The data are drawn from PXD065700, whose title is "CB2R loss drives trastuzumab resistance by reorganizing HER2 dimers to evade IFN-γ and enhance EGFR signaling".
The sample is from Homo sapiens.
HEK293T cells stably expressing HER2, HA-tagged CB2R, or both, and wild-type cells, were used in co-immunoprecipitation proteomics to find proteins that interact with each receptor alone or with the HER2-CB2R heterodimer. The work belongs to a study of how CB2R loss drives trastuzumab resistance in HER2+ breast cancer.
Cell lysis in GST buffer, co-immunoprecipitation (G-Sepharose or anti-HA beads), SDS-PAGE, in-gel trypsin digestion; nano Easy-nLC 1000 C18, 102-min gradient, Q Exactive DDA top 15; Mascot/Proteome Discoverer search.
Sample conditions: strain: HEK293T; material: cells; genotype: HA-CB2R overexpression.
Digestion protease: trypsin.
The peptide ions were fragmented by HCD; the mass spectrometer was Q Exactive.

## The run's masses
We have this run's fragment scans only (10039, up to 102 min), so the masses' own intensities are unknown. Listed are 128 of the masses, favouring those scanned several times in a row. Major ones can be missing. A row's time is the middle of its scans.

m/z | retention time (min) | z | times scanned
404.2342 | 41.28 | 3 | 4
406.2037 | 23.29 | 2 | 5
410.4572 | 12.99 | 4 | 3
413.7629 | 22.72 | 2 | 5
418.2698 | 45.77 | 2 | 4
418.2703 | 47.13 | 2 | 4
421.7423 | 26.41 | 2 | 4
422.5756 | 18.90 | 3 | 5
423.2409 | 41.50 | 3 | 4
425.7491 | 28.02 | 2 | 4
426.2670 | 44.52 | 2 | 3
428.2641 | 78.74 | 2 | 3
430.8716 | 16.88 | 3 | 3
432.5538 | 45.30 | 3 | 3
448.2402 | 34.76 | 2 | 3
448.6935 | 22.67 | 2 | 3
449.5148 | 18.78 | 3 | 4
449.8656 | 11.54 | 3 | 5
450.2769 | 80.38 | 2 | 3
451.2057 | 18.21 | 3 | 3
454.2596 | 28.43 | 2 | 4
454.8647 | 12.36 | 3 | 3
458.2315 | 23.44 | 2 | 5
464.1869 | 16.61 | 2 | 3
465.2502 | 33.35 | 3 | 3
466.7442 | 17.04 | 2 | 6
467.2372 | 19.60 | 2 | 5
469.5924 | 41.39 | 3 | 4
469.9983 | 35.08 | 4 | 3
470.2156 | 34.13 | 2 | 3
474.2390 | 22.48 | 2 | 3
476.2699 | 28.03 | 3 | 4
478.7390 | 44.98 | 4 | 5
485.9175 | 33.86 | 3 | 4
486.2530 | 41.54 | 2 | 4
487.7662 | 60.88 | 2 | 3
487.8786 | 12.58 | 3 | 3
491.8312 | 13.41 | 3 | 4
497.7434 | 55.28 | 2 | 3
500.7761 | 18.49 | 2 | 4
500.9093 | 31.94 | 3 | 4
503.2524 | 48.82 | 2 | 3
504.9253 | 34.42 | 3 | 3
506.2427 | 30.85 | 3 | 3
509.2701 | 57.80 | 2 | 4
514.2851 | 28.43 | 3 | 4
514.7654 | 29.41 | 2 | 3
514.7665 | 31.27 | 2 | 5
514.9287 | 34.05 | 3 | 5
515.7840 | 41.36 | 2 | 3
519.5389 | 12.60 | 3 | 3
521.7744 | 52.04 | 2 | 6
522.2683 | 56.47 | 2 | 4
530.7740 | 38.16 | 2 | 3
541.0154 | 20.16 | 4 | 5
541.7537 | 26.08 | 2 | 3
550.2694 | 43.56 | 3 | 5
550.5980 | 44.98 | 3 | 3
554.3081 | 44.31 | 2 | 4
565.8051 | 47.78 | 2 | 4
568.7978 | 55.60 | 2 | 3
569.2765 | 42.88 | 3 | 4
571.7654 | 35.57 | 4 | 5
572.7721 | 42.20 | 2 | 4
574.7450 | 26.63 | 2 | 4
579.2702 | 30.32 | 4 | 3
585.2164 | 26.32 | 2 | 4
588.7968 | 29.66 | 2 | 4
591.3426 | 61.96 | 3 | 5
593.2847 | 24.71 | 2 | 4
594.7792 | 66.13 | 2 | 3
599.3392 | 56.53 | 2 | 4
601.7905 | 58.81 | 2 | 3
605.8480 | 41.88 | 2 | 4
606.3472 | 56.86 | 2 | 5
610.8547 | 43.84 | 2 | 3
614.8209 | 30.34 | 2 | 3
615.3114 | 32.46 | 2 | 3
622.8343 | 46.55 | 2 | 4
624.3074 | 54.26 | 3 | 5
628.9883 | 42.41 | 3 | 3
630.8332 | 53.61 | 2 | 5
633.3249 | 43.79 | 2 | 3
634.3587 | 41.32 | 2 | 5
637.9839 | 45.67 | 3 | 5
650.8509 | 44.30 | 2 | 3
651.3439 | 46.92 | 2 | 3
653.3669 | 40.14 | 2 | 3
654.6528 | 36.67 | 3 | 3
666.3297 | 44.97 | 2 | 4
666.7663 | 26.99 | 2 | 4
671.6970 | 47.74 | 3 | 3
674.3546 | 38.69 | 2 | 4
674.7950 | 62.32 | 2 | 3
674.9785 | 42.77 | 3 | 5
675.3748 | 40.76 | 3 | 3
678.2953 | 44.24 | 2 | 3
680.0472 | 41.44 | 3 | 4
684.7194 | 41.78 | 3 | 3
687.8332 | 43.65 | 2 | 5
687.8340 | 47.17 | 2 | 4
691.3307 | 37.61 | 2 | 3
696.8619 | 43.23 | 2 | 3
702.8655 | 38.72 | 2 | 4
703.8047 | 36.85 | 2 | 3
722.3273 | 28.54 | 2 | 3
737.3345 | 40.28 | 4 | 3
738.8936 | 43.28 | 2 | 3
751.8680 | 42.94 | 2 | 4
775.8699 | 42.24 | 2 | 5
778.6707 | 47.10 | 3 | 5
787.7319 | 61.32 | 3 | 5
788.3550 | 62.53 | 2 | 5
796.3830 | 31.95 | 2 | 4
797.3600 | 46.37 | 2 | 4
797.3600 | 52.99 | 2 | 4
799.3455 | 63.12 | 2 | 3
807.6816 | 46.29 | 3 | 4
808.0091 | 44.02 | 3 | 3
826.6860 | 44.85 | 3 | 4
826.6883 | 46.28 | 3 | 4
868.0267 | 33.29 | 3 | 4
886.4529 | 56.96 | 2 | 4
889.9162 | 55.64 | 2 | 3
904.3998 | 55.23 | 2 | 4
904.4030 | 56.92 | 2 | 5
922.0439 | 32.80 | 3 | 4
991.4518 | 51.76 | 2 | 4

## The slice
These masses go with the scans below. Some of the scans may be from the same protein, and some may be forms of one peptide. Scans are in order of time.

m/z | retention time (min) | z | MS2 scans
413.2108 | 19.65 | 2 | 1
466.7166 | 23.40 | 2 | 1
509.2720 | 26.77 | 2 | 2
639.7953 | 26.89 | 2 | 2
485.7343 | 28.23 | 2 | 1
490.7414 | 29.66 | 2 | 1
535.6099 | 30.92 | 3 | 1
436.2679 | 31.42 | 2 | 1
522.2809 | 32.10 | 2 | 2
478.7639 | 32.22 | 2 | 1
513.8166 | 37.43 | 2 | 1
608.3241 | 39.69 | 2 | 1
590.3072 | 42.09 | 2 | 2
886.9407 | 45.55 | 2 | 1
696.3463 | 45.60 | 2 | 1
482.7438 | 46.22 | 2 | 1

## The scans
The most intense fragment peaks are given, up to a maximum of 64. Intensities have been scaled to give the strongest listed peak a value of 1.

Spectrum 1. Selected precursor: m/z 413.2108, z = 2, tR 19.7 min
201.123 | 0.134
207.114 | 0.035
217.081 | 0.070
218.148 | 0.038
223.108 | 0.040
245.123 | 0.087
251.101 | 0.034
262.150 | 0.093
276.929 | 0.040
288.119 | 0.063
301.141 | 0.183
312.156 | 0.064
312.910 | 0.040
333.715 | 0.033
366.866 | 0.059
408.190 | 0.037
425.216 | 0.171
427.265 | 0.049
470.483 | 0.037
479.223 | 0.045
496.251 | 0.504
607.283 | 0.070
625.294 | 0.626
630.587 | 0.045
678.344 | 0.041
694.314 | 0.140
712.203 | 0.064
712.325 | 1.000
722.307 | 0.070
Proposed peptide: LSEAYSR - 0.99
Peak assignments:
201.123,b2
217.081,SE internal
223.108,YS-28 internal
245.123,y2-17
251.101,YS internal
262.150,y2
288.119,SEA internal
312.156,b3-18
408.190,y3-17
425.216,y3
479.223,y4-17
496.251,y4
607.283,y5-18
625.294,y5
694.314,y6-18
712.325,y6

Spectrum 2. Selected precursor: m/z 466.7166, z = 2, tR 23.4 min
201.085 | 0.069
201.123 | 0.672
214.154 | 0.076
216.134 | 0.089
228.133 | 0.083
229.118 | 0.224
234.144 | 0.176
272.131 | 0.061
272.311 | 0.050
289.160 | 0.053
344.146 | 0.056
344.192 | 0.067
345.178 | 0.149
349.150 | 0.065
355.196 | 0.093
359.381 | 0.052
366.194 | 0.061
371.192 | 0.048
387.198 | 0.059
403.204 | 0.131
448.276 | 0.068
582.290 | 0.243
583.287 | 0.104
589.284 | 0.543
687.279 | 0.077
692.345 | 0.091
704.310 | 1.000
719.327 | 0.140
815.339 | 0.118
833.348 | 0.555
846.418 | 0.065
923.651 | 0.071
Proposed peptide: VEDWNNR - 0.99
Peak assignments:
201.123,a2
229.118,b2
272.131,y2-17
289.160,y2
344.146,b3
403.204,y3
589.284,y4
687.279,y5-17
704.310,y5
815.339,y6-18
833.348,y6

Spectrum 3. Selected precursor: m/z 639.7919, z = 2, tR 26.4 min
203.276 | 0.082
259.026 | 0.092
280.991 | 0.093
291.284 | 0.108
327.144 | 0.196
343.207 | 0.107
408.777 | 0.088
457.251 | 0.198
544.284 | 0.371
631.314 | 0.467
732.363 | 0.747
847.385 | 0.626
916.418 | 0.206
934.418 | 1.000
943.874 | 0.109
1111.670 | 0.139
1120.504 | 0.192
Proposed peptide: GTWSDTSSGGPAR - 0.99
Peak assignments:
327.144,b3-18
343.207,y3
457.251,y5
544.284,y6
631.314,y7
732.363,y8
847.385,y9
916.418,y10-18
934.418,y10
1120.504,y11

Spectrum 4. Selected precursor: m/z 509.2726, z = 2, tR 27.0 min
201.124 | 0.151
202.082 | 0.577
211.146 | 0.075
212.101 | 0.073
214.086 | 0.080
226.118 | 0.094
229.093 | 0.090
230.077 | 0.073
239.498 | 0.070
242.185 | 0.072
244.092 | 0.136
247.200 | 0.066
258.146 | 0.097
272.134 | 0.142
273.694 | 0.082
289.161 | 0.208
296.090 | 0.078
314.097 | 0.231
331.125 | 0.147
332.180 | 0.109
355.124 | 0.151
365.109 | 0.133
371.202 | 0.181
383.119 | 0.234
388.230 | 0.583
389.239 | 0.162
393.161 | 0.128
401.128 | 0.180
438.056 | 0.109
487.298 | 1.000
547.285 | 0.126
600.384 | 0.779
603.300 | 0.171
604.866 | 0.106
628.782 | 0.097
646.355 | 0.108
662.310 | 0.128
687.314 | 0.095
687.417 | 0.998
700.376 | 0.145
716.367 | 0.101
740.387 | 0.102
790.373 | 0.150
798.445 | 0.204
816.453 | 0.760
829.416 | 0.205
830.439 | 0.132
Proposed peptide: SNESLVVNR - 0.99
Peak assignments:
201.124,SL internal
202.082,b2
244.092,NE internal
272.134,y2-17
289.161,y2
314.097,b3-17
331.125,b3
371.202,y3-17
388.230,y3
401.128,b4-17
487.298,y4
600.384,y5
687.417,y6
798.445,y7-18
816.453,y7

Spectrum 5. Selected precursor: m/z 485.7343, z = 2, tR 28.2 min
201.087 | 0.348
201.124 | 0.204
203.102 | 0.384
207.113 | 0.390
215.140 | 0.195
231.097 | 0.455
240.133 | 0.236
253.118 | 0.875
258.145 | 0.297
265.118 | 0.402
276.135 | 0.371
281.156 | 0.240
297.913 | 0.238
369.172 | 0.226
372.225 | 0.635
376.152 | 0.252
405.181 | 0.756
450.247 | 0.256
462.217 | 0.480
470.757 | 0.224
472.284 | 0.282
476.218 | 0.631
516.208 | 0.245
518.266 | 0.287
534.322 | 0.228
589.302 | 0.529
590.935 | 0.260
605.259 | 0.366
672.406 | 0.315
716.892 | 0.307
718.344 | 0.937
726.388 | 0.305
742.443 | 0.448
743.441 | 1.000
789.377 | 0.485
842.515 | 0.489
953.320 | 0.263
Proposed peptide: M[Oxidation]KEIAEAY - 0.99
Peak assignments:
253.118,y2
276.135,b2
405.181,b3
518.266,b4
589.302,b5
718.344,b6
789.377,b7

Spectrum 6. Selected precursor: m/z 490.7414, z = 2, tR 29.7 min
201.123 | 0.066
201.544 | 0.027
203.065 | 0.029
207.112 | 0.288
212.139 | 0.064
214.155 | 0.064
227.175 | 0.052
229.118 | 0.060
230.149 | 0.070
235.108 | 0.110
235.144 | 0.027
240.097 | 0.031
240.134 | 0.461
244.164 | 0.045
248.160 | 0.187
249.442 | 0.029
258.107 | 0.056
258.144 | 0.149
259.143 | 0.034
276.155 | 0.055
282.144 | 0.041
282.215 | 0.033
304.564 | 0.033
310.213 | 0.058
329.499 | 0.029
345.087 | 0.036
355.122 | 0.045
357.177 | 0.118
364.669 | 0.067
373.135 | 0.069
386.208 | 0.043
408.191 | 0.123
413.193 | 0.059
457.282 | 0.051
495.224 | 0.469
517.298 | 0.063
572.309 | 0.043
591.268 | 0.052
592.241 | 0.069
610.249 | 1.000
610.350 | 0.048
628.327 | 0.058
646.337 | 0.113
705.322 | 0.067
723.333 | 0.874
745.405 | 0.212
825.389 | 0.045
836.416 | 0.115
Proposed peptide: GSLLDSC[Carbamidomethyl]TK - 0.99
Peak assignments:
201.123,SL internal
203.065,DS internal
227.175,LL internal
229.118,LD internal
230.149,a3
240.134,b3-18
248.160,y2
258.144,b3
408.191,y3
495.224,y4
592.241,y5-18
610.249,y5
705.322,y6-18
723.333,y6
836.416,y7

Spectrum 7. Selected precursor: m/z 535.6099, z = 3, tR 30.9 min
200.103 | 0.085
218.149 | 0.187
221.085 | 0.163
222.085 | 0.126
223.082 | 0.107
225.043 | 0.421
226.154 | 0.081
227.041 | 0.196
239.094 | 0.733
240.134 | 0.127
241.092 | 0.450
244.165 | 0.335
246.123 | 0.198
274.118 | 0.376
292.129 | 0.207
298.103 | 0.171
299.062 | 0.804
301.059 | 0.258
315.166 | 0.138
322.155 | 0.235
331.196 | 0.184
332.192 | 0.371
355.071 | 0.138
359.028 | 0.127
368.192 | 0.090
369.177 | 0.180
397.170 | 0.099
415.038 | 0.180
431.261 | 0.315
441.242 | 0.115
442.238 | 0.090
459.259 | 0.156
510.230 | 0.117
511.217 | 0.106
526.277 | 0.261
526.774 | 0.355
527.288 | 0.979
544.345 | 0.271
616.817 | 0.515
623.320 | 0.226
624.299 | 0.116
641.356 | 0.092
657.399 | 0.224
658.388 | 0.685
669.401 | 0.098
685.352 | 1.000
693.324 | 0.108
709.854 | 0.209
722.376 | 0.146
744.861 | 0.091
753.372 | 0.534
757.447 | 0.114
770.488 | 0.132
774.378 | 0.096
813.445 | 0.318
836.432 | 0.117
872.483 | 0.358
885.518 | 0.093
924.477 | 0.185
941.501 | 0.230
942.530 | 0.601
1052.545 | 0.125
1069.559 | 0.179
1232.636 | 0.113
Proposed peptide: VSWYQQKPEQSPK - 0.99
Peak assignments:
226.154,y2-18
244.165,y2
331.196,y3
441.242,y4-18
459.259,y4
526.277,y9-18(2+)
526.774,y9-17(2+)
616.817,y10(2+)
685.352,y6
709.854,y11(2+)
744.861,y12-17(2+)
753.372,y12(2+)
813.445,y7
924.477,y8-17
941.501,y8
1052.545,y9-17
1069.559,y9
1232.636,y10

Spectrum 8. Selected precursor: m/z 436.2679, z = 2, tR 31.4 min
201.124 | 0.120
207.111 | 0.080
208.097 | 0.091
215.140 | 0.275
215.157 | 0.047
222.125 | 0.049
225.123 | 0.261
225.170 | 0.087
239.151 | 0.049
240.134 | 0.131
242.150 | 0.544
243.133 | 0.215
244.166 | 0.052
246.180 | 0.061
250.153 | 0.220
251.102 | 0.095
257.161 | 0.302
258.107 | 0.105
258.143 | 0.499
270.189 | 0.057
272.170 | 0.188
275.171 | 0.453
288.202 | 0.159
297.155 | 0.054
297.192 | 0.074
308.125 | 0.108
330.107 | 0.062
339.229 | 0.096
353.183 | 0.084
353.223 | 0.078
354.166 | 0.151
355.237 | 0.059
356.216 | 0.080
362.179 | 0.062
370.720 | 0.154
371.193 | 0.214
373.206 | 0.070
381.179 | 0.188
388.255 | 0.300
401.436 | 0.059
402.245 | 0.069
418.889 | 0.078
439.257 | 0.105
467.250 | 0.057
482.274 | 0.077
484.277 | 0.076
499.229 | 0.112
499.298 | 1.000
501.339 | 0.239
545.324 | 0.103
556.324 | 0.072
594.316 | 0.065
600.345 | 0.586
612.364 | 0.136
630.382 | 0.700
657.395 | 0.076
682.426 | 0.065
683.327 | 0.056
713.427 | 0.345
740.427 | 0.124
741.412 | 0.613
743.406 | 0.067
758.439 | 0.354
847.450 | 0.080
Proposed peptide: LQELIQK - 0.99
Peak assignments:
215.140,EL-28 internal
225.123,b2-17
242.150,b2
243.133,EL internal
257.161,y2-18
258.107,QE internal
258.143,y2-17
275.171,y2
353.183,b3-18
354.166,b3-17
355.237,LIQ internal
356.216,ELI internal
370.720,y6-18(2+)
371.193,b3
388.255,y3
467.250,b4-17
484.277,b4
501.339,y4
630.382,y5
740.427,y6-18
741.412,y6-17
758.439,y6
Probable co-eluting peptide: SAITPGGLR (2+, m/z 436.26): y2 288.202, b4 373.206, y4 402.245, y5 499.298, y6 600.345, y7 713.427

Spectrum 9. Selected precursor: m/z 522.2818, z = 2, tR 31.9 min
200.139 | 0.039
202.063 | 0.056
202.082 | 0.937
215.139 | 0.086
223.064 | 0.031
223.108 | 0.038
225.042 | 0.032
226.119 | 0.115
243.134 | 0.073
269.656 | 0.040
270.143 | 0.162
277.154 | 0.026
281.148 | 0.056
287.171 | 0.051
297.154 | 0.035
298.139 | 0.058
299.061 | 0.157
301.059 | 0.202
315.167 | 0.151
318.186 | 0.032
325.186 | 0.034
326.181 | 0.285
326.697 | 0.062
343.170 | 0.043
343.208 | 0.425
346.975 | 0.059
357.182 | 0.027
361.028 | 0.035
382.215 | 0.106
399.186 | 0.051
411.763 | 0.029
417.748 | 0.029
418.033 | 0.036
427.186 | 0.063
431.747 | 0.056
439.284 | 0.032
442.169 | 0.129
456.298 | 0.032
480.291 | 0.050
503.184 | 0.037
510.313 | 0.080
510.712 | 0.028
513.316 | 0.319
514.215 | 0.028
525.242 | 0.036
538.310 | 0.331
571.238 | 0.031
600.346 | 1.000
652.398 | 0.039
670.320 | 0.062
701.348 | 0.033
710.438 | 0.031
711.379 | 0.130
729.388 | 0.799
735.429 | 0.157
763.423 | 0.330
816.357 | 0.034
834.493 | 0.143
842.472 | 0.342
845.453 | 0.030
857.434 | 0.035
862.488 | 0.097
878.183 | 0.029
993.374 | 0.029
Proposed peptide: SNLESGIPAR - 0.99
Peak assignments:
202.082,b2
215.139,LE-28 internal
243.134,LE internal
287.171,a3
297.154,b3-18
298.139,b3-17
315.167,b3
326.181,y3-17
343.208,y3
427.186,b4-17
513.316,y5
514.215,b5-17
571.238,b6-17
600.346,y6
701.348,b7
711.379,y7-18
729.388,y7
842.472,y8

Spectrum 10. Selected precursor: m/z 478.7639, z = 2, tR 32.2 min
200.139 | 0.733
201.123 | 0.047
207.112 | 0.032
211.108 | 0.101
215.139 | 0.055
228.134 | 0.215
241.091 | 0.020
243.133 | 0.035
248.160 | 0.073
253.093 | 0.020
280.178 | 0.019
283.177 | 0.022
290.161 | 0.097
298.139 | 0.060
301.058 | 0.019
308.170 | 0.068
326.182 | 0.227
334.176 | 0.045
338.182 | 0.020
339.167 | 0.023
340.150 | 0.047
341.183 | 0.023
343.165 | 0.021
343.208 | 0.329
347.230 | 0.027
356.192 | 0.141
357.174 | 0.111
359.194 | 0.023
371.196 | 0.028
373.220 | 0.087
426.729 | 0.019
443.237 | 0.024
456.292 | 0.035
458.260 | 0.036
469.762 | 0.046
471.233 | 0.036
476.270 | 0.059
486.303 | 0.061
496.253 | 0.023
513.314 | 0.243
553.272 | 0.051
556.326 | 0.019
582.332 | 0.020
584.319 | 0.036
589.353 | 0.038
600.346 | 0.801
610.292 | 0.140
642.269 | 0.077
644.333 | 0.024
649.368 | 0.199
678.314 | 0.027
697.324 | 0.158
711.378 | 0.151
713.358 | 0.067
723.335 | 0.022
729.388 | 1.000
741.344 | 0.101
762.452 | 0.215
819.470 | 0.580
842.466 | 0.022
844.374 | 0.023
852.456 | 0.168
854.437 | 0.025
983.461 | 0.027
Relative to scan 9, the neutral mass is about 87.04 Da lighter. Shared peaks include scan 9's y3, y5, y6, y7 and y8. Shifted by that mass: scan 9's b3 to 228.134 (b2 here).
Proposed peptide: NLESGIPAR - 0.99
Peak assignments:
200.139,a2
211.108,b2-17
215.139,LE-28 internal
228.134,b2
243.133,LE internal
326.182,y3-17
339.167,b3-18
340.150,b3-17
343.208,y3
356.192,y7-18(2+)
357.174,b3
456.292,y4
513.314,y5
582.332,y6-18
600.346,y6
729.388,y7
842.466,y8

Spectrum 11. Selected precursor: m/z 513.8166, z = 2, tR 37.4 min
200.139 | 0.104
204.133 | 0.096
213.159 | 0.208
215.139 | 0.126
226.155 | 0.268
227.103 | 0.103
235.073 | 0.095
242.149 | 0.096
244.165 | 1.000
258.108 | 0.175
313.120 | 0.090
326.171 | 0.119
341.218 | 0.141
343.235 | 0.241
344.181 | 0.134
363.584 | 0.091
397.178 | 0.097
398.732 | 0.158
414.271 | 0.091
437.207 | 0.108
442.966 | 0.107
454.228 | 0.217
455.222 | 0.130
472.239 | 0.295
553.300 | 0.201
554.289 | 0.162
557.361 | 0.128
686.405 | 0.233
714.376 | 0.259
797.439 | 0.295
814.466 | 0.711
Proposed peptide: VIQETIVPK - 0.99
Peak assignments:
213.159,b2
215.139,TI internal
226.155,y2-18
242.149,IQ internal
244.165,y2
258.108,QE internal
326.171,ETI-18 internal
341.218,b3
343.235,y3
344.181,ETI internal
398.732,y7-18(2+)
472.239,IQET internal
553.300,b5-18
557.361,y5
686.405,y6
797.439,y7-17
814.466,y7

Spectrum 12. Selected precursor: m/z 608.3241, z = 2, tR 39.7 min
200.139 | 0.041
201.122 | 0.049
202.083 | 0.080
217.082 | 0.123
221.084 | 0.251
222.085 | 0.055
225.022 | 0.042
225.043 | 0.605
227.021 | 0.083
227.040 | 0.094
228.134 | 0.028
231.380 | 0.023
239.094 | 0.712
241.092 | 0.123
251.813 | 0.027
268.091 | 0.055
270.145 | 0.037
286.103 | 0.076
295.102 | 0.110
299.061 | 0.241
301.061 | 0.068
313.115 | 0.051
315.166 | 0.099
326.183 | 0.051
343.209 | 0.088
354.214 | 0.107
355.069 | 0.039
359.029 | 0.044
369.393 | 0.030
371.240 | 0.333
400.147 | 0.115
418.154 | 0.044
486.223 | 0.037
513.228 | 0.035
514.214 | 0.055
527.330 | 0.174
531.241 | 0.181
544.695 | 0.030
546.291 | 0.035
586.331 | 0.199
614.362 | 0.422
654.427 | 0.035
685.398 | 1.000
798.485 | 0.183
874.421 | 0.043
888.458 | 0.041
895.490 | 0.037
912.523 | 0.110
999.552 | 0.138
Proposed peptide: DTSNLASGVPVR - 0.99
Peak assignments:
200.139,NL-28 internal
202.083,SN internal
217.082,b2
228.134,NL internal
286.103,b3-18
315.166,SNL internal
354.214,y3-17
371.240,y3
400.147,b4-18
418.154,b4
513.228,b5-18
514.214,b5-17
527.330,y5
531.241,b5
614.362,y6
685.398,y7
798.485,y8
895.490,y9-17
912.523,y9
999.552,y10

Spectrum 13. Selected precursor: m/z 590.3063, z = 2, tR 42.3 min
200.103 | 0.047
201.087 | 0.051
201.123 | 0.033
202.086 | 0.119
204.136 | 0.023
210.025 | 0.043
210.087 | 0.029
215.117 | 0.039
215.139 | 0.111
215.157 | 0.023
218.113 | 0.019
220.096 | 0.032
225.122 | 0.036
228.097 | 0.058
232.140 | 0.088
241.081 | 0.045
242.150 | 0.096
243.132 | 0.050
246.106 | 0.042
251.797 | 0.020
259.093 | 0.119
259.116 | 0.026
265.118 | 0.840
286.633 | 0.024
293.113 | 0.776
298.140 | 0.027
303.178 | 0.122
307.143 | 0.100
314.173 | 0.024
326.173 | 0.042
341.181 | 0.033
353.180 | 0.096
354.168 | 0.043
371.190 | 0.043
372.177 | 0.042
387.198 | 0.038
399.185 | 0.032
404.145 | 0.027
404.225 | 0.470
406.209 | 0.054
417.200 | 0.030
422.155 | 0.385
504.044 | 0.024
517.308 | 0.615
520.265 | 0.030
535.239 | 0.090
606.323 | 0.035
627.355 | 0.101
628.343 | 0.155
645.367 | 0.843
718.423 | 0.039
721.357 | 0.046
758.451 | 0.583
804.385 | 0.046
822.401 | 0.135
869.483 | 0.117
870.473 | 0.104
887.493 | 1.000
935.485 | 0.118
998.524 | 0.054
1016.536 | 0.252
Proposed peptide: YEELQITAGR - 0.99
Peak assignments:
215.139,IT internal
225.122,EL-18 internal
232.140,y2
241.081,EE-18 internal
242.150,LQ internal
243.132,EL internal
259.093,EE internal
265.118,a2
293.113,b2
303.178,y3
353.180,ELQ-18 internal
354.168,EEL-18 internal
371.190,ELQ internal
372.177,EEL internal
387.198,y4-17
404.145,b3-18
404.225,y4
422.155,b3
517.308,y5
535.239,b4
627.355,y6-18
628.343,y6-17
645.367,y6
758.451,y7
869.483,y8-18
870.473,y8-17
887.493,y8
998.524,y9-18
1016.536,y9

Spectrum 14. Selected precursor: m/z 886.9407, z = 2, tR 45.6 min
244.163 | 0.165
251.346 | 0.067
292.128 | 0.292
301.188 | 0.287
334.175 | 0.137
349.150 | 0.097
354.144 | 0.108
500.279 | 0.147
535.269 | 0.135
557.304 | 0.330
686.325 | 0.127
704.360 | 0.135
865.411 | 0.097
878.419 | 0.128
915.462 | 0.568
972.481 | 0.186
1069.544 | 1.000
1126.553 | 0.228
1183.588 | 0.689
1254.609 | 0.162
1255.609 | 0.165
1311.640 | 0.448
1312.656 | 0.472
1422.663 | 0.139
Proposed peptide: GLYQGAGGPGPGGFGAQGPK - 0.99
Peak assignments:
244.163,y2
292.128,YQ internal
301.188,y3
334.175,b3
349.150,YQG internal
500.279,y5
535.269,y12(2+)
557.304,y6
686.325,b8-18
704.360,y7
878.419,p-17(2+)
915.462,y10
972.481,y11
1069.544,y12
1126.553,y13
1183.588,y14
1254.609,y15
1255.609,y15 isotope
1311.640,y16
1422.663,y17-17

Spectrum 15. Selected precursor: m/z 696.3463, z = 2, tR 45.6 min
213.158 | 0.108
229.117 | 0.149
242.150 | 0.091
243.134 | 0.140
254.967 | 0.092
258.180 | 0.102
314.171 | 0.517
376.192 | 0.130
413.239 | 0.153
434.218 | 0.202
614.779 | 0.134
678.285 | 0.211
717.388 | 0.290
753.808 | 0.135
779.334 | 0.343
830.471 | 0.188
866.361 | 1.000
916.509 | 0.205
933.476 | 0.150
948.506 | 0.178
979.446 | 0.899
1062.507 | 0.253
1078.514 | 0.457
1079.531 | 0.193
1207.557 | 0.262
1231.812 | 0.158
Proposed peptide: AIEVLSTEDC[Carbamidomethyl]VR - 0.99
Peak assignments:
213.158,VL internal
229.117,EV internal
243.134,IE internal
314.171,b3
413.239,b4
434.218,y3
678.285,y5
779.334,y6
866.361,y7
979.446,y8
1078.514,y9
1207.557,y10

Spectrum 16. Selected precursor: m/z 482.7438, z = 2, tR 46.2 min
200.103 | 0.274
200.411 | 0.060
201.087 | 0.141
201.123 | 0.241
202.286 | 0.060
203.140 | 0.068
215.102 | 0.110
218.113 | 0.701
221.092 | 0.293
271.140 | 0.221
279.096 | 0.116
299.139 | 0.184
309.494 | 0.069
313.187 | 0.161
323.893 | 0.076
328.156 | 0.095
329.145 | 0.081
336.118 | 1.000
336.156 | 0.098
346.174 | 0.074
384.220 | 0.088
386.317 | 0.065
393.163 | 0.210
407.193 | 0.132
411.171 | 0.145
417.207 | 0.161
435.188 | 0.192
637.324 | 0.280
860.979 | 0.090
Proposed peptide: GYDVIAQAQ - 0.99
Peak assignments:
200.103,y2-18
201.087,y2-17
215.102,DV internal
218.113,y2
221.092,b2
271.140,AQA internal
279.096,YD internal
313.187,IAQ internal
329.145,y3-17
336.118,b3
346.174,y3
407.193,a4
417.207,y4
435.188,b4

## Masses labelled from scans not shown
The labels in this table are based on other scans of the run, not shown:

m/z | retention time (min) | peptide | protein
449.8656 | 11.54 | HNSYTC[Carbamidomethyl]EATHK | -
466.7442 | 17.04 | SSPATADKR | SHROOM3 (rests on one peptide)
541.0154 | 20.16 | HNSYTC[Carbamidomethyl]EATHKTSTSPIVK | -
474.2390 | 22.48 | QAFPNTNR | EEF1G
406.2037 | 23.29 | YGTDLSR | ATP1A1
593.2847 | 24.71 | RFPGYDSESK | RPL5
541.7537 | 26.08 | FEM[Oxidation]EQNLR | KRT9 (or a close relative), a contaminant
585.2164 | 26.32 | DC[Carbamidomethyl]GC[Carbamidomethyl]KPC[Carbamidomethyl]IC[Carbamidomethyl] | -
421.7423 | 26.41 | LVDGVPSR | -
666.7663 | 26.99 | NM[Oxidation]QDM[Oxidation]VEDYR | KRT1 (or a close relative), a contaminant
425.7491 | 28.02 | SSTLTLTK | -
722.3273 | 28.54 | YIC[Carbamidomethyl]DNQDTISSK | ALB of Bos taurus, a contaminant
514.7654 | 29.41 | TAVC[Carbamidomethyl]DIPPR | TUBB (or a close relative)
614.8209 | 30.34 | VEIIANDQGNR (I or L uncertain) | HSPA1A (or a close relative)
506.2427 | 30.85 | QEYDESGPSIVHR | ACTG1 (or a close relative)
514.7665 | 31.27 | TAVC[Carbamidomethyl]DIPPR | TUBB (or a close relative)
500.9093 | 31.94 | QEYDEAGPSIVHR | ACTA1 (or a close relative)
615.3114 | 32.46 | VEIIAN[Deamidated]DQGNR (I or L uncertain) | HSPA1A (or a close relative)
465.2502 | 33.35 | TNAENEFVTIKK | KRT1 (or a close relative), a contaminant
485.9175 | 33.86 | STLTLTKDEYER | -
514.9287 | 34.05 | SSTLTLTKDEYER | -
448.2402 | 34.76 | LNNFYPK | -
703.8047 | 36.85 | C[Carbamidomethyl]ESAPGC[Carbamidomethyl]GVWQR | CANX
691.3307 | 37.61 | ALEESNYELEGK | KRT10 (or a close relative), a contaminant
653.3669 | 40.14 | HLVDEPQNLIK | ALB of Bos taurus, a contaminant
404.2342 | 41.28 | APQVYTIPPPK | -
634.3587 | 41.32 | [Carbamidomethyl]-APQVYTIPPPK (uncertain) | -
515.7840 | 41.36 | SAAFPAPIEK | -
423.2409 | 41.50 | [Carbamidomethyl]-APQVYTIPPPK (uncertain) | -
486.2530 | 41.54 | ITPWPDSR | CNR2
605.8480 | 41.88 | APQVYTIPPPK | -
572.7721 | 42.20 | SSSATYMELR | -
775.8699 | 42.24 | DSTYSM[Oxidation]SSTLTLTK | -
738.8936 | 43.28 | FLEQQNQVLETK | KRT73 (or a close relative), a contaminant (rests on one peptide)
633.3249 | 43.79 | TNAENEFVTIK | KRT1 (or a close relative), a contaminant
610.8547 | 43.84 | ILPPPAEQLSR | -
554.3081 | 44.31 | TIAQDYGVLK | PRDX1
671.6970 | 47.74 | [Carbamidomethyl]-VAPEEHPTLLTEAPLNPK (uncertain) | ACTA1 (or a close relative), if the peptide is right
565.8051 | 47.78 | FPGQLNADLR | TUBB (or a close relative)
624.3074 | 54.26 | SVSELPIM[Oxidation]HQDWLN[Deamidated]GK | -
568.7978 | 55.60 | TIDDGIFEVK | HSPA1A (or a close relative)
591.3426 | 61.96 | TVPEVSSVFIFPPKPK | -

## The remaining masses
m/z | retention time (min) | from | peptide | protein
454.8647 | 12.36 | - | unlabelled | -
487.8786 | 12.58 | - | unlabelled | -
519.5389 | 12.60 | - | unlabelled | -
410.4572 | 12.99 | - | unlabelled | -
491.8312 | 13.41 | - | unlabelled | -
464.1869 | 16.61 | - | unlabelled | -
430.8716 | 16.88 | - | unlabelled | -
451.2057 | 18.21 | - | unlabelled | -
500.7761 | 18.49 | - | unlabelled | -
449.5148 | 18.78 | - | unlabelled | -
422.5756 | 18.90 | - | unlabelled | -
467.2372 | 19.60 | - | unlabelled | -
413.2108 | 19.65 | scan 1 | LSEAYSR | BCAR3
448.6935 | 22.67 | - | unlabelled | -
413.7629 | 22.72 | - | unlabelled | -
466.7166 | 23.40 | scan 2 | VEDWNNR | -
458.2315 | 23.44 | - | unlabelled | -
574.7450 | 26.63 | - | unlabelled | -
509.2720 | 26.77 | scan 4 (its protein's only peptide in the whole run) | SNESLVVNR | TMPO (rests on one peptide)
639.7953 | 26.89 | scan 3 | GTWSDTSSGGPAR | SEC61A1
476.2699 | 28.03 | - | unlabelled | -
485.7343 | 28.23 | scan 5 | M[Oxidation]KEIAEAY | HSPA1A (or a close relative)
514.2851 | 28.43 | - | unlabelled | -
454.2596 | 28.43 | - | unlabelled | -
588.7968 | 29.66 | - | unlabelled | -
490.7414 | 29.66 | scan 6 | GSLLDSC[Carbamidomethyl]TK | CCT4
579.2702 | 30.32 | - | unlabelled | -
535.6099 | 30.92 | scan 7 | VSWYQQKPEQSPK | -
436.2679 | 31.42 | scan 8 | LQELIQK | IPO5
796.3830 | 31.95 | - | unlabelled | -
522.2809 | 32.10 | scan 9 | SNLESGIPAR | -
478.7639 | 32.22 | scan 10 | NLESGIPAR | -
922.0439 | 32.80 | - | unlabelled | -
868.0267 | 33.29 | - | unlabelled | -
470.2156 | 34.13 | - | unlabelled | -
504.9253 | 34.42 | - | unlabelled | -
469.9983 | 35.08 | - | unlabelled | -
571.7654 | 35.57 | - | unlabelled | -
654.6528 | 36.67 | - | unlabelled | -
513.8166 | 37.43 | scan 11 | VIQETIVPK | SF3A1
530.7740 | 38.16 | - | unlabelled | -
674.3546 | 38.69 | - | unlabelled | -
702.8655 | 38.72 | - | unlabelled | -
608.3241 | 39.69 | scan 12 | DTSNLASGVPVR | -
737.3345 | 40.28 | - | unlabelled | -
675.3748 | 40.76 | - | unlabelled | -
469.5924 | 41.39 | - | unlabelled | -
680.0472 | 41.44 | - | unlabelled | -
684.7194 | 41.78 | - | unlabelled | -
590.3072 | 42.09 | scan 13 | YEELQITAGR | KRT1 (or a close relative), a contaminant
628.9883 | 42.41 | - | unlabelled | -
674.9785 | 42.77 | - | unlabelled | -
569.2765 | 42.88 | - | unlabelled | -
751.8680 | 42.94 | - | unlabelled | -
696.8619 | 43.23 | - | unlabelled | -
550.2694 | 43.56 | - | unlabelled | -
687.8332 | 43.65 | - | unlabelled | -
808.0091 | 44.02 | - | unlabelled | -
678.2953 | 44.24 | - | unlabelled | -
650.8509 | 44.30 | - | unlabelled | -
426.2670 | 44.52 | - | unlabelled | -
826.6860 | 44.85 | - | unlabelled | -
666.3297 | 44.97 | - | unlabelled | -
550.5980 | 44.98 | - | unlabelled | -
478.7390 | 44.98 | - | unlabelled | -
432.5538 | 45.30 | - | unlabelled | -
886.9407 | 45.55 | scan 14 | GLYQGAGGPGPGGFGAQGPK | HSPA1A
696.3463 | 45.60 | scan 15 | AIEVLSTEDC[Carbamidomethyl]VR | PARS2
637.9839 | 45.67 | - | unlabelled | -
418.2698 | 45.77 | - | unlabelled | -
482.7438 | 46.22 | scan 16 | GYDVIAQAQ | EIF4A1 (or a close relative)
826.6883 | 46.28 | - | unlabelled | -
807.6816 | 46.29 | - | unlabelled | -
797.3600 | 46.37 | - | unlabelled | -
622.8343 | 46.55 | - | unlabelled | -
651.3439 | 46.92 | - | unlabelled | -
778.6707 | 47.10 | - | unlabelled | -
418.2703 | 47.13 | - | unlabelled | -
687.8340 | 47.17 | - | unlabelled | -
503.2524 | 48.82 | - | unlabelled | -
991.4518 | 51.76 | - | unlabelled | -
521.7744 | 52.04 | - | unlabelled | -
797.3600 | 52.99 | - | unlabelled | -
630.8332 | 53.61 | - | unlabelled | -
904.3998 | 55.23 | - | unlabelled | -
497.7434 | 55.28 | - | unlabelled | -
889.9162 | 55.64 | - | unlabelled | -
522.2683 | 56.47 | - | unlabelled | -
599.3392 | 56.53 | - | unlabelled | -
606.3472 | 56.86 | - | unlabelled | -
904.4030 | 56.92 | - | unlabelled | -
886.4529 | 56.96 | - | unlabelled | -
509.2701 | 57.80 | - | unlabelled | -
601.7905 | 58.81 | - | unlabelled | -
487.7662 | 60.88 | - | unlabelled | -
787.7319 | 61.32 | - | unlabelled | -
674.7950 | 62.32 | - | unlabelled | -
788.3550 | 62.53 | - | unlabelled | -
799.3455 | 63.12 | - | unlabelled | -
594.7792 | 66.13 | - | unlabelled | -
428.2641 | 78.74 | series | likely an ethoxylated polymer, one of a series with steps of C2H4O | -
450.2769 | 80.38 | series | likely an ethoxylated polymer, one of a series with steps of C2H4O | -

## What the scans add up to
- Scans 5 and 14: 2 peptides of Heat shock 70 kDa protein 1A (HSPA1A, P0DMV8). These scans cover residues 127-134 and 609-628 of its 641 residues. 1 of the peptides could also come from a close relative.